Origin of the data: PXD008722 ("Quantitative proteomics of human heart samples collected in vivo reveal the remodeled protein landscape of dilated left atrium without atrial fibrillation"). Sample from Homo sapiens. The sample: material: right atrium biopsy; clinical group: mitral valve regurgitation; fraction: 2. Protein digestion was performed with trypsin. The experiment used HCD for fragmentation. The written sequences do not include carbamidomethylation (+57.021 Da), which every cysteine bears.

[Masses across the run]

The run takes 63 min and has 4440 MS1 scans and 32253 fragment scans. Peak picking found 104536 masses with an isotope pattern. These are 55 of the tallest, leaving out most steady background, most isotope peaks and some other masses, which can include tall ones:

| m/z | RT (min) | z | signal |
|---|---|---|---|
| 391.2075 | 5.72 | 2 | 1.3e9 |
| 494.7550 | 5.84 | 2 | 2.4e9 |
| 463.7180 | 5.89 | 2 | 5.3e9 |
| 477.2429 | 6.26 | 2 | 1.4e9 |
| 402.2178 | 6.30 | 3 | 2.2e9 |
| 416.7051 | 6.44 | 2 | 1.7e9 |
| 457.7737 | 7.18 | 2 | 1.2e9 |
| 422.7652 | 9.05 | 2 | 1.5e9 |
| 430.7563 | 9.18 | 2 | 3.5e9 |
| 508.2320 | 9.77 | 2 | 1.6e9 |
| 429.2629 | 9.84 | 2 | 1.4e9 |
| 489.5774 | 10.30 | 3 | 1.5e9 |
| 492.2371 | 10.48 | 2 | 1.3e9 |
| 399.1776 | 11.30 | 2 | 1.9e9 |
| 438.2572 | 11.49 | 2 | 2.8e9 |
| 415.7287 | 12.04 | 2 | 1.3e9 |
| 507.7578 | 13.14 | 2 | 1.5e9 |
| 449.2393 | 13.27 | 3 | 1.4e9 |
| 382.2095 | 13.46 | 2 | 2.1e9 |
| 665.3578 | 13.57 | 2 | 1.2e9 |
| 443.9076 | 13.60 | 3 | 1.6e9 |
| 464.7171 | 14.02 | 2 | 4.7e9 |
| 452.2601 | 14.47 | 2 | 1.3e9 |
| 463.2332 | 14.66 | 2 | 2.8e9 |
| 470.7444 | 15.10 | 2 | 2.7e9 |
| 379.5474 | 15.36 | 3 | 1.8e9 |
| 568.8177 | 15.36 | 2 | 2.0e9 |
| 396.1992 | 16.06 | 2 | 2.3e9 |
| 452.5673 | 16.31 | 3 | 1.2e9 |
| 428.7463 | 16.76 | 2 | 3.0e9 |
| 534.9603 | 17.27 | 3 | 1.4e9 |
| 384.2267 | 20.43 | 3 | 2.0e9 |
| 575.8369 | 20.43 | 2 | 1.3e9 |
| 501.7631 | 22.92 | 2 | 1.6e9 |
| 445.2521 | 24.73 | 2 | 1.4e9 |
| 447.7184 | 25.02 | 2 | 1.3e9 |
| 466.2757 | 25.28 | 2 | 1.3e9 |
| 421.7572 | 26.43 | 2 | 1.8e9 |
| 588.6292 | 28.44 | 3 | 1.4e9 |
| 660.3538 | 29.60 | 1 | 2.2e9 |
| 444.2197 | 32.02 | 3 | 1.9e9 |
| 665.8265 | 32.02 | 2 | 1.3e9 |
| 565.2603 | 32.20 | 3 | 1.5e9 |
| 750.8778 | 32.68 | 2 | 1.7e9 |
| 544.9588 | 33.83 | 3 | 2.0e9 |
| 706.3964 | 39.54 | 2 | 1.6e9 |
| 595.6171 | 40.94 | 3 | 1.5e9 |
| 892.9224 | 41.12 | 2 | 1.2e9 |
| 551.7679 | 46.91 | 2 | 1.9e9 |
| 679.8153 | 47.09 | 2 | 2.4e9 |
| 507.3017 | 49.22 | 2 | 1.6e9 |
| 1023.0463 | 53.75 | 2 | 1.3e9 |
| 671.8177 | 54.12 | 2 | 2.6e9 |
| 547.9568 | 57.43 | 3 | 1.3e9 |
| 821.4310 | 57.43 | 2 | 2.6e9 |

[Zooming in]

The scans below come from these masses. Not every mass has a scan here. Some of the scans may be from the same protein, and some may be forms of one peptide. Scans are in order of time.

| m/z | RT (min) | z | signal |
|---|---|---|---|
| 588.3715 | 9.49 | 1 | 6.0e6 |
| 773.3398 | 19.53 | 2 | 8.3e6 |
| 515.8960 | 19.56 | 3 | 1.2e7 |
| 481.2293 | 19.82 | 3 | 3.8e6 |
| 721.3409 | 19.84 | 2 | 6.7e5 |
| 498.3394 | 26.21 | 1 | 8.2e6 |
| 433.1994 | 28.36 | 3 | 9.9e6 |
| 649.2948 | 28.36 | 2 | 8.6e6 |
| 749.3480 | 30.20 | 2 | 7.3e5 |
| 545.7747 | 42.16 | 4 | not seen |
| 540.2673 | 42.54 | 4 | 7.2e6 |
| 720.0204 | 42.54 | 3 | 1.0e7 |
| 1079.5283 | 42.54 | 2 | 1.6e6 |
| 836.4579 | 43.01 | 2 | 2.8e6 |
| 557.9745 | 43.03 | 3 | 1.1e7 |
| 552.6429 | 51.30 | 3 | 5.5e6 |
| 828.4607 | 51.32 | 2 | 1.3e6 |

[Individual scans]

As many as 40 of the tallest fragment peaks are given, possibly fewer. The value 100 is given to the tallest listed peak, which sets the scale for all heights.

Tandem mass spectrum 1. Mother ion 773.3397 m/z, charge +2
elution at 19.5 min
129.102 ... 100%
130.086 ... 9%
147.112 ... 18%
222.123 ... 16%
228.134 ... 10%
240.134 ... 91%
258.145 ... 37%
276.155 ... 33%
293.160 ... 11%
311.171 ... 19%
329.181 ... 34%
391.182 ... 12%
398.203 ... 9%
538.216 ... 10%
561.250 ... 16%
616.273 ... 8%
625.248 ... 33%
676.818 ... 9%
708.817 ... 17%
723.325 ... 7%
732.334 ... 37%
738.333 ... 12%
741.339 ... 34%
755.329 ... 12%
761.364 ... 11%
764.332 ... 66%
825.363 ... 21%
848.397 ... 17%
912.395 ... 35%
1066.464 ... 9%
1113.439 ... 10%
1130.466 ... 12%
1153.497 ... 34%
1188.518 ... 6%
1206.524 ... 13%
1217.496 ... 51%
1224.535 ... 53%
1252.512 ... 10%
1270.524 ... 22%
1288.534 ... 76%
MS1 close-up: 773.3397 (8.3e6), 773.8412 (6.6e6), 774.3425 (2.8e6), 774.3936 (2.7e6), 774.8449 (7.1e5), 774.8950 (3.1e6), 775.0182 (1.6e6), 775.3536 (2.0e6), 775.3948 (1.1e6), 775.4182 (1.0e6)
Match: EKASW(diox)SSLSM(ox)DEK (confidence 90%)
Peak assignments:
- 129.10: y1-H2O+
- 130.09: y1-NH3+
- 147.11: y1+
- 240.13: b2-H2O+
- 258.15: b2+
- 276.16: y2+
- 311.17: b3-H2O+
- 329.18: b3+
- 391.18: y3+
- 398.20: b4-H2O+
- 538.22: y4+
- 561.25: y5-CH4SO+
- 616.27: b5-H2O+
- 625.25: y5+
- 676.82: y12-CH4SO++
- 708.82: y12++
- 738.33: y6+
- 741.34: precursor-CH4SO++
- 761.36: y7-CH4SO+
- 764.33: precursor-H2O++
- 825.36: y7+
- 848.40: y8-CH4SO+
- 912.40: y8+
- 1066.46: y9-CH4SO+
- 1113.44: y9-NH3+
- 1130.47: y9+
- 1153.50: y10-CH4SO+
- 1206.52: b11-CH4SO+
- 1217.50: y10+
- 1224.54: y11-CH4SO+
- 1252.51: b11-H2O+
- 1270.52: b11+
- 1288.53: y11+

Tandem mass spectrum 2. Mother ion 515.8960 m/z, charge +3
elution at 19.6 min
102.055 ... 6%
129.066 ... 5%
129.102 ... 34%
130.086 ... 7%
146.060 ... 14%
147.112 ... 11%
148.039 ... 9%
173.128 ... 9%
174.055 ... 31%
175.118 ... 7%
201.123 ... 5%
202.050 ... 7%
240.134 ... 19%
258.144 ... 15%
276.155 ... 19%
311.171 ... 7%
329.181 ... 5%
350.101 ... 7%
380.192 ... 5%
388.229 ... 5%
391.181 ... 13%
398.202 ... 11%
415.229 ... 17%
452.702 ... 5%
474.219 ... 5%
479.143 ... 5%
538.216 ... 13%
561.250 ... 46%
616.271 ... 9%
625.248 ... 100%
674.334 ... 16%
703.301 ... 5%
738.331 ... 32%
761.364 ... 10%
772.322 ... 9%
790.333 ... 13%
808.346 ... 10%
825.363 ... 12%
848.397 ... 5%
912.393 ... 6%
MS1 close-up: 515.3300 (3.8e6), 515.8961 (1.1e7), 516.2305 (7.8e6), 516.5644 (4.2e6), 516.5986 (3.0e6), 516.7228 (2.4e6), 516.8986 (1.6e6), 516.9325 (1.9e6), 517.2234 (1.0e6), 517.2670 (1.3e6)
The same neutral mass as scan 1, at another charge and at about the same time. Recurring here: that scan's y1+, y2+, y3+, y4+, y5+, y6+, y7+ and y8+.
Match: EKASW(diox)SSLSM(ox)DEK (confidence 90%)
Peak assignments:
- 102.06: a1+
- 129.10: y1-H2O+
- 130.09: y1-NH3+
- 147.11: y1+
- 173.13: int. SL-CO
- 201.12: int. SL
- 240.13: b2-H2O+
- 258.14: b2+
- 276.16: y2+
- 311.17: b3-H2O+
- 329.18: b3+
- 350.10: int. SM(ox)D
- 391.18: y3+
- 398.20: b4-H2O+
- 452.70: b8-NH3++
- 474.22: y4-CH4SO+
- 479.14: int. SM(ox)DE
- 538.22: y4+
- 561.25: y5-CH4SO+
- 616.27: b5-H2O+
- 625.25: y5+
- 674.33: y6-CH4SO+
- 703.30: b6-H2O+
- 738.33: y6+
- 761.36: y7-CH4SO+
- 790.33: b7-H2O+
- 808.35: b7+
- 825.36: y7+
- 848.40: y8-CH4SO+
- 912.39: y8+

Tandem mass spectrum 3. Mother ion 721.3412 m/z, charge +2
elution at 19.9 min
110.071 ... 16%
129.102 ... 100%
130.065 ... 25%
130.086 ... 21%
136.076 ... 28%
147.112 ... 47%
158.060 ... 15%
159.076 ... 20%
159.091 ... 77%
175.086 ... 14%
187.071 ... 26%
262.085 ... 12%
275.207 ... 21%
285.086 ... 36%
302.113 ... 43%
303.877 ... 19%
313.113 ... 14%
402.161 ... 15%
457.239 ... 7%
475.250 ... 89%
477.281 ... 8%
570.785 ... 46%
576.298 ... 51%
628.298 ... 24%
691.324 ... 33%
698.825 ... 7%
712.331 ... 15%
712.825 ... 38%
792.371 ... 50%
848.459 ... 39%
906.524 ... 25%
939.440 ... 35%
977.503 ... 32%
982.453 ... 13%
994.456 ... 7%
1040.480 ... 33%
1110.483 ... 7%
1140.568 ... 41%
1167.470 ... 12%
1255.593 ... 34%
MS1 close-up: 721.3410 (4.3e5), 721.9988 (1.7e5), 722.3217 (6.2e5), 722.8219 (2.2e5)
Match: WDYEKNEW(ox)KK (confidence 90%)
Peak assignments:
- 129.10: y1-H2O+
- 130.09: y1-NH3+
- 136.08: Imm-Y
- 147.11: y1+
- 159.09: Imm-W
- 275.21: y2+
- 302.11: b2+
- 477.28: y3+
- 570.79: y8++
- 628.30: y9++
- 712.33: precursor-H2O++
- 712.83: precursor-NH3++
- 848.46: y6+
- 977.50: y7+
- 1140.57: y8+
- 1167.47: b8+
- 1255.59: y9+

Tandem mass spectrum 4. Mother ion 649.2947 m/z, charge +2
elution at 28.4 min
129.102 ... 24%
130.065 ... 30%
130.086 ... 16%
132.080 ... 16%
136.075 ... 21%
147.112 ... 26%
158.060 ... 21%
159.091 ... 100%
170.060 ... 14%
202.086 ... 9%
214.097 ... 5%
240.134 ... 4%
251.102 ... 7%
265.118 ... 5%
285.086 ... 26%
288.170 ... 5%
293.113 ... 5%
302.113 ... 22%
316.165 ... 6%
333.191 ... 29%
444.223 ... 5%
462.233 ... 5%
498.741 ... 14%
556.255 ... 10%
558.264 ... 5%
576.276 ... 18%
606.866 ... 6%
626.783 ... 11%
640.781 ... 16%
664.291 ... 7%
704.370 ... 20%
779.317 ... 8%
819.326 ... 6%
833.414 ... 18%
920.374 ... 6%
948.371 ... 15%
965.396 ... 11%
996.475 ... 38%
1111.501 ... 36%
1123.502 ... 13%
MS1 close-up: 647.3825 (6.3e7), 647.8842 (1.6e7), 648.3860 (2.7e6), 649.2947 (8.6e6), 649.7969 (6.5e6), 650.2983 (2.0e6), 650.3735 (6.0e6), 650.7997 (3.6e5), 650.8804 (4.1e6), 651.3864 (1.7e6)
Relative to scan 3, the neutral mass is about 144.09 Da lighter. Recurring here: that scan's b2+ and y1+. Moved by the same mass, divided by the ion's charge: that scan's y3+ to 333.19 (y2+ here), y6+ to 704.37 (y5+ here), y7+ to 833.41 (y6+ here), y8+ to 996.48 (y7+ here), y8++ to 498.74 (y7++ here).
Match: WDYEKNEWK (confidence 99%)
Peak assignments:
- 129.10: y1-H2O+
- 130.09: y1-NH3+
- 136.08: Imm-Y
- 147.11: y1+
- 159.09: Imm-W
- 265.12: int. YE-CO
- 293.11: int. YE
- 302.11: b2+
- 316.17: y2-NH3+
- 333.19: y2+
- 444.22: y3-H2O+
- 462.23: y3+
- 498.74: y7++
- 556.26: y8++
- 558.26: y4-H2O+
- 576.28: y4+
- 640.78: precursor-NH3++
- 704.37: y5+
- 819.33: b6-NH3+
- 833.41: y6+
- 948.37: b7-NH3+
- 965.40: b7+
- 996.48: y7+
- 1111.50: y8+

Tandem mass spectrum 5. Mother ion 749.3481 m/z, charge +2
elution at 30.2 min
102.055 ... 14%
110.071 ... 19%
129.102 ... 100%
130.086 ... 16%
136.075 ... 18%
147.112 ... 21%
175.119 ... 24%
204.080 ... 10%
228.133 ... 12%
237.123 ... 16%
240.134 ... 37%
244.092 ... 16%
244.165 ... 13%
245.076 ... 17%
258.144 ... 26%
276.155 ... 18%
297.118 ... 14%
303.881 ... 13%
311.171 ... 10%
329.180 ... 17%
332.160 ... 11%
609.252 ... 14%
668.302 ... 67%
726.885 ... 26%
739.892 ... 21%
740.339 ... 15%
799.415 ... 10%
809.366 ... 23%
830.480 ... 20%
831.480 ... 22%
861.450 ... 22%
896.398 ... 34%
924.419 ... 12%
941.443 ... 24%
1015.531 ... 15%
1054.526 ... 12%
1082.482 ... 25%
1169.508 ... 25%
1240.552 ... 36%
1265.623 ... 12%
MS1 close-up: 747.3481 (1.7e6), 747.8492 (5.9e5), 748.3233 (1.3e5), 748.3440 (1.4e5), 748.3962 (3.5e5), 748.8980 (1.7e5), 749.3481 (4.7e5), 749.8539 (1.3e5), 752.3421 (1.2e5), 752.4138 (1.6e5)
Compared with scan 1, this peptide measures about 47.98 Da lighter. Shared peaks include that scan's b2+, b3+, y1+ and y2+. Shifted by that mass: scan 1's y9+ to 1082.48, y10+ to 1169.51, y11+ to 1240.55.
Match: EKASWSSLSMDEK (confidence 99%)
Peak assignments:
- 102.06: a1+
- 129.10: y1-H2O+
- 130.09: y1-NH3+
- 147.11: y1+
- 240.13: b2-H2O+
- 258.14: b2+
- 276.16: y2+
- 311.17: b3-H2O+
- 329.18: b3+
- 332.16: int. LSM
- 609.25: y5+
- 740.34: precursor-H2O++
- 809.37: y7+
- 896.40: y8+
- 1082.48: y9+
- 1169.51: y10+
- 1240.55: y11+

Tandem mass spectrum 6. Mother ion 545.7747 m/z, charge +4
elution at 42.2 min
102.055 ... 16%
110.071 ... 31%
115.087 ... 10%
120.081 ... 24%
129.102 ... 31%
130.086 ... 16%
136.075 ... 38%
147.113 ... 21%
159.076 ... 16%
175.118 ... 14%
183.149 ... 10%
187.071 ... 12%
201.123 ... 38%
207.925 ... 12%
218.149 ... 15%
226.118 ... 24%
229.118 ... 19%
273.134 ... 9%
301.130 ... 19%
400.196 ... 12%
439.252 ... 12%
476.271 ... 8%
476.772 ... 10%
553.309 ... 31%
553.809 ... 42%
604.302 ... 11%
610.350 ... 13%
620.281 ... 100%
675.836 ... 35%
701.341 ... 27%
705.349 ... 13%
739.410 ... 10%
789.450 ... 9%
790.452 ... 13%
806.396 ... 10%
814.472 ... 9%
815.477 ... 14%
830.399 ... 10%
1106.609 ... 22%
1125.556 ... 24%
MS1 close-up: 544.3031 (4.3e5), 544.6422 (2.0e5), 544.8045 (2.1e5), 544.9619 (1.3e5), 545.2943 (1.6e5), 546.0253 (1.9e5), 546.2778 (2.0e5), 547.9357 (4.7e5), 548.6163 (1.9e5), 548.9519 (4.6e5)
Match: HYVYGPLPQSFDKEW(ox)VAK (confidence 35%)
Peak assignments:
- 102.06: Imm-E
- 110.07: Imm-H
- 120.08: Imm-F
- 129.10: y1-H2O+
- 130.09: y1-NH3+
- 136.08: Imm-Y
- 147.11: y1+
- 201.12: y2-NH3+
- 218.15: y2+
- 226.12: int. PQ
- 273.13: a2+
- 301.13: b2+
- 400.20: b3+
- 620.28: b5+
- 675.84: y11++
- 1125.56: y9+

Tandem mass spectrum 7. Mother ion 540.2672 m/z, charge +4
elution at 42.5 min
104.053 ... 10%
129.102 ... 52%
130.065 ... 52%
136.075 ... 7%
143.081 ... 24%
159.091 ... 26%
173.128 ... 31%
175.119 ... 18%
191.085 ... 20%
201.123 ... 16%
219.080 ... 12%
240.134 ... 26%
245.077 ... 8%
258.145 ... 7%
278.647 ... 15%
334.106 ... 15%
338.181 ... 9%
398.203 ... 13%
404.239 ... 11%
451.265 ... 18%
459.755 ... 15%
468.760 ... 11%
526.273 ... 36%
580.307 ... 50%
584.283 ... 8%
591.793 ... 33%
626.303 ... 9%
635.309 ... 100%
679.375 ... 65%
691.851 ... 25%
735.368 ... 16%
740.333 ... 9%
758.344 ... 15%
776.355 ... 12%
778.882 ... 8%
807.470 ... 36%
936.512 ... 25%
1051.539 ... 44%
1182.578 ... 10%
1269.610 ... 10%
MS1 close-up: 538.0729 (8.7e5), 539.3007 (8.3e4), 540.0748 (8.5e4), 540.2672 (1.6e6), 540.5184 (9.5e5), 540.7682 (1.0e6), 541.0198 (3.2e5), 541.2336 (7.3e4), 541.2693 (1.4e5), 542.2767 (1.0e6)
Against scan 5, the neutral mass is about 660.36 Da heavier. Shared peaks include that scan's b2+. Moved by the same mass: scan 5's y1+ to 807.47 (y6+ here), y2+ to 936.51 (y7+ here), y5+ to 1269.61 (y10+ here).
Match: EKASWSSLSMDEKVELYR (confidence 99%)
Peak assignments:
- 104.05: Imm-M
- 136.08: Imm-Y
- 159.09: Imm-W
- 173.13: int. SL-CO
- 175.12: y1+
- 191.09: int. SM-CO
- 201.12: int. SL
- 219.08: int. SM
- 240.13: b2-H2O+
- 245.08: int. DE
- 258.15: b2+
- 334.11: int. SMD
- 338.18: y2+
- 398.20: b4-H2O+
- 404.24: y6++
- 451.27: y3+
- 459.76: y7-H2O++
- 468.76: y7++
- 526.27: y8++
- 580.31: y4+
- 584.28: b5-H2O+
- 591.79: y9++
- 626.30: y10-H2O++
- 635.31: y10++
- 679.38: y5+
- 691.85: y11++
- 735.37: y12++
- 758.34: b7-H2O+
- 776.36: b7+
- 778.88: y13++
- 807.47: y6+
- 936.51: y7+
- 1051.54: y8+
- 1182.58: y9+
- 1269.61: y10+

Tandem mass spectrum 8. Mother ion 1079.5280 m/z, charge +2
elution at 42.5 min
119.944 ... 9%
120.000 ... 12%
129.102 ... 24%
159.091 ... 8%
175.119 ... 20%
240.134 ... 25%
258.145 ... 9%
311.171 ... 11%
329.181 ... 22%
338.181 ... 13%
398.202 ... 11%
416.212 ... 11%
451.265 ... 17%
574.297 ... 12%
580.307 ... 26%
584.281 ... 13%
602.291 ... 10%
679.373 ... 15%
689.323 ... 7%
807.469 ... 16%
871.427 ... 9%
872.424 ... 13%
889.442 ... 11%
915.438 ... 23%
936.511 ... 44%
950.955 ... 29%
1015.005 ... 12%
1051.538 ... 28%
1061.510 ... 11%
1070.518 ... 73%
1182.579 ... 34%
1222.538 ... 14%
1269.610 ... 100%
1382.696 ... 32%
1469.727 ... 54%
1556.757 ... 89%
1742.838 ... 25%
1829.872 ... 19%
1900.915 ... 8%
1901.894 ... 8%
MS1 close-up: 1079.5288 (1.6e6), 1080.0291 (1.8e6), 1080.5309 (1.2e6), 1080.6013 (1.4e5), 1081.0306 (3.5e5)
Same neutral mass as scan 7, in a different charge state and at about the same time. Recurring here: scan 7's y3+, y4+, y5+, y6+, y7+, y8+, y9+ and y10+.
Match: EKASWSSLSMDEKVELYR (confidence 99%)
Peak assignments:
- 159.09: Imm-W
- 175.12: y1+
- 240.13: b2-H2O+
- 258.15: b2+
- 311.17: b3-H2O+
- 329.18: b3+
- 338.18: y2+
- 398.20: b4-H2O+
- 416.21: b4+
- 451.27: y3+
- 574.30: a5+
- 580.31: y4+
- 584.28: b5-H2O+
- 602.29: b5+
- 679.37: y5+
- 689.32: b6+
- 807.47: y6+
- 871.43: b8-H2O+
- 889.44: b8+
- 915.44: y15++
- 936.51: y7+
- 950.96: y16++
- 1015.01: y17++
- 1051.54: y8+
- 1070.52: precursor-H2O++
- 1182.58: y9+
- 1222.54: b11+
- 1269.61: y10+
- 1382.70: y11+
- 1469.73: y12+
- 1556.76: y13+
- 1742.84: y14+
- 1829.87: y15+
- 1900.92: y16+

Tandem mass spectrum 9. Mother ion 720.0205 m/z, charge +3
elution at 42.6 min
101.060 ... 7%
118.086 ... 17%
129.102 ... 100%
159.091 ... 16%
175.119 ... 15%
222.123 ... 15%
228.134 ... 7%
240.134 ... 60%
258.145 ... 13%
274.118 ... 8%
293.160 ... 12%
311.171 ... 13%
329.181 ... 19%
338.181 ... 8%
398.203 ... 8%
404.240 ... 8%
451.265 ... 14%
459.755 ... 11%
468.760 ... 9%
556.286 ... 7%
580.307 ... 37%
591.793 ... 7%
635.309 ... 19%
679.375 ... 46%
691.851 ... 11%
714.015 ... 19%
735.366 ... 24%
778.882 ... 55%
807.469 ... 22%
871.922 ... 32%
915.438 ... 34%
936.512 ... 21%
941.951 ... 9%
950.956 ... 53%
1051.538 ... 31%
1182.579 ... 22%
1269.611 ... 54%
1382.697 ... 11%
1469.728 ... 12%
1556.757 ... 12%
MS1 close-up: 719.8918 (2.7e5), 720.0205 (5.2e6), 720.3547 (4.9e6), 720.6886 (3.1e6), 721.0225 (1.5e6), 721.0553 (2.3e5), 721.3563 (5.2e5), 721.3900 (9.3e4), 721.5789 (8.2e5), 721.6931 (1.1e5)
Same neutral mass as scan 7, at another charge and at about the same time. The peaks in common include that scan's y8+, y9+, y9++, y10+, y10++, y11++, y12++ and y13++.
Match: EKASWSSLSMDEKVELYR (confidence 99%)
Peak assignments:
- 159.09: Imm-W
- 175.12: y1+
- 240.13: b2-H2O+
- 258.15: b2+
- 274.12: int. SW
- 311.17: b3-H2O+
- 329.18: b3+
- 338.18: y2+
- 398.20: b4-H2O+
- 404.24: y6++
- 451.27: y3+
- 459.76: y7-H2O++
- 468.76: y7++
- 580.31: y4+
- 591.79: y9++
- 635.31: y10++
- 679.38: y5+
- 691.85: y11++
- 714.02: precursor-H2O+++
- 735.37: y12++
- 778.88: y13++
- 807.47: y6+
- 871.92: y14++
- 915.44: y15++
- 936.51: y7+
- 941.95: y16-H2O++
- 950.96: y16++
- 1051.54: y8+
- 1182.58: y9+
- 1269.61: y10+
- 1382.70: y11+
- 1469.73: y12+
- 1556.76: y13+

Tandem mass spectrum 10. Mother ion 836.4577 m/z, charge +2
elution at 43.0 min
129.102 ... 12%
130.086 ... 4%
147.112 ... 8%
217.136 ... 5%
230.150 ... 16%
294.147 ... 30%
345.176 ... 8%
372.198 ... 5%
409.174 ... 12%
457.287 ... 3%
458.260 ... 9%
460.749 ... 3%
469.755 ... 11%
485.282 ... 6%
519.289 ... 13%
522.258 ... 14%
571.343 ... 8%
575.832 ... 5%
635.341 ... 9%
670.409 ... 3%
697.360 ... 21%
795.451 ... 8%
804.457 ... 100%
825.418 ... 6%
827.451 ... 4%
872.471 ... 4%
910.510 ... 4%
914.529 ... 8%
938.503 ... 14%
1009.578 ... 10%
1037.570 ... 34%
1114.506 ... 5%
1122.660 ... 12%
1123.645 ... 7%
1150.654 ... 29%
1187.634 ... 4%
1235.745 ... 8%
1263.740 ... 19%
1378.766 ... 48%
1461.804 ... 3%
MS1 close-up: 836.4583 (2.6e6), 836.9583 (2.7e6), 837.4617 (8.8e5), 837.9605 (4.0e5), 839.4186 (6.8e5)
Match: GTGRIPDQLVILDM(ox)K (confidence 99%)
Peak assignments:
- 129.10: y1-H2O+
- 130.09: y1-NH3+
- 147.11: y1+
- 230.15: y2-CH4SO+
- 294.15: y2+
- 345.18: y3-CH4SO+
- 372.20: b4+
- 409.17: y3+
- 457.29: a5+
- 458.26: y4-CH4SO+
- 460.75: b9-H2O++
- 469.76: b9++
- 485.28: b5+
- 519.29: b10++
- 522.26: y4+
- 571.34: y5-CH4SO+
- 575.83: b11++
- 635.34: y5+
- 670.41: y6-CH4SO+
- 697.36: b7+
- 804.46: precursor-CH4SO++
- 825.42: b8+
- 827.45: precursor-H2O++
- 910.51: a9+
- 938.50: b9+
- 1009.58: a10+
- 1037.57: b10+
- 1122.66: a11+
- 1150.65: b11+
- 1187.63: y10+
- 1235.75: a12+
- 1263.74: b12+
- 1378.77: b13+
- 1461.80: b14-CH4SO+

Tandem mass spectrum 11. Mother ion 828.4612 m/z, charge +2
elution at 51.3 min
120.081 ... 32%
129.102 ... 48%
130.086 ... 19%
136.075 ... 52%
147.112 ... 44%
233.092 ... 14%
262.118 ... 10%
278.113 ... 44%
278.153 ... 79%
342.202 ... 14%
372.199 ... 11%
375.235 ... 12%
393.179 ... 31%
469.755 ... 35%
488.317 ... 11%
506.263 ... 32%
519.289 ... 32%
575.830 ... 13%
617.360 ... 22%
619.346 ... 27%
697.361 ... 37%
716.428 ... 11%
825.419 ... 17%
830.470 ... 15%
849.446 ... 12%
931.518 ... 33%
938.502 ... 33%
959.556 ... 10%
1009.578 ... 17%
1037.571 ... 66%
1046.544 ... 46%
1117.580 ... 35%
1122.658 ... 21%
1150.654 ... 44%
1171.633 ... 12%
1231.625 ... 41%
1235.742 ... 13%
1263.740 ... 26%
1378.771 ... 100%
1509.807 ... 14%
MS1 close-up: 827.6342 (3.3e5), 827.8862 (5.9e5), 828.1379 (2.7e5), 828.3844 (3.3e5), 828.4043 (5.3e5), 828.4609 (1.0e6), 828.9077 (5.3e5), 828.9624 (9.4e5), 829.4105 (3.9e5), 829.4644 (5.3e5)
Against scan 10, this peptide measures about 15.99 Da lighter. Shared peaks include scan 10's b9++, b10+, b10++, b11+, b11++, b12+, b13+ and y1+. Moved by the same mass: scan 10's y2+ to 278.15, y3+ to 393.18, y4+ to 506.26, y5+ to 619.35, y10+ to 1171.63.
Match: GTGRIPDQLVILDMK (confidence 99%)
Peak assignments:
- 129.10: y1-H2O+
- 130.09: y1-NH3+
- 147.11: y1+
- 278.15: y2+
- 342.20: int. ILD
- 372.20: b4+
- 393.18: y3+
- 469.76: b9++
- 506.26: y4+
- 519.29: b10++
- 575.83: b11++
- 619.35: y5+
- 697.36: b7+
- 825.42: b8+
- 938.50: b9+
- 959.56: y8+
- 1009.58: a10+
- 1037.57: b10+
- 1122.66: a11+
- 1150.65: b11+
- 1171.63: y10+
- 1235.74: a12+
- 1263.74: b12+
- 1378.77: b13+
- 1509.81: b14+
Probably mixed in: YNFNADTNVELSLR, charge 2, m/z 828.40; its peaks: b2+ 278.11, y3+ 375.24, y4+ 488.32, y5+ 617.36, y6+ 716.43, y7+ 830.47, y8+ 931.52, y9+ 1046.54, y10+ 1117.58, y11+ 1231.63

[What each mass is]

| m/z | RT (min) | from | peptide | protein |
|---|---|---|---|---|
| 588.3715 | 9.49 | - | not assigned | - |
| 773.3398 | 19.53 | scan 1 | EKASW(diox)SSLSM(ox)DEK | COX4I1 |
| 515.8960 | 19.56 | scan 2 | EKASW(diox)SSLSM(ox)DEK | COX4I1 |
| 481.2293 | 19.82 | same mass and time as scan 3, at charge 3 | WDYEKNEW(ox)KK | COX4I1 |
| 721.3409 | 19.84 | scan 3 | WDYEKNEW(ox)KK | COX4I1 |
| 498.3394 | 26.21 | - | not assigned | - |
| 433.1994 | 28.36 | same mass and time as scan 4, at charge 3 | WDYEKNEWK | COX4I1 |
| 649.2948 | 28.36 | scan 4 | WDYEKNEWK | COX4I1 |
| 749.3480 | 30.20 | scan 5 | EKASWSSLSMDEK | COX4I1 |
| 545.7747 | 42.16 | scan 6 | HYVYGPLPQSFDKEW(ox)VAK (only a guess) | COX4I1, if the peptide is right |
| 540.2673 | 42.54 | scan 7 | EKASWSSLSMDEKVELYR | COX4I1 |
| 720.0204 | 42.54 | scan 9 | EKASWSSLSMDEKVELYR | COX4I1 |
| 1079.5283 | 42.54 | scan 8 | EKASWSSLSMDEKVELYR | COX4I1 |
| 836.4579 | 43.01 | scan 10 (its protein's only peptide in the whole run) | GTGRIPDQLVILDM(ox)K | TMED10 (rests on one peptide) |
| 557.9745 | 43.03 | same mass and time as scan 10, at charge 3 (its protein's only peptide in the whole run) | GTGRIPDQLVILDM(ox)K | TMED10 (rests on one peptide) |
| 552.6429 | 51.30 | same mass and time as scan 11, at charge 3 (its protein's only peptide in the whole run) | GTGRIPDQLVILDMK | TMED10 (rests on one peptide) |
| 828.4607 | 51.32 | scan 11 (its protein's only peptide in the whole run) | GTGRIPDQLVILDMK | TMED10 (rests on one peptide) |

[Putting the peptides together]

- Scans 1, 2, 3, 4, 5, 7, 8 and 9: 4 peptides of Cytochrome c oxidase subunit 4 isoform 1, mitochondrial (COX4I1, P13073). These scans cover residues 66-83 and 160-169 of its 169 residues. Scan 6 may belong here too.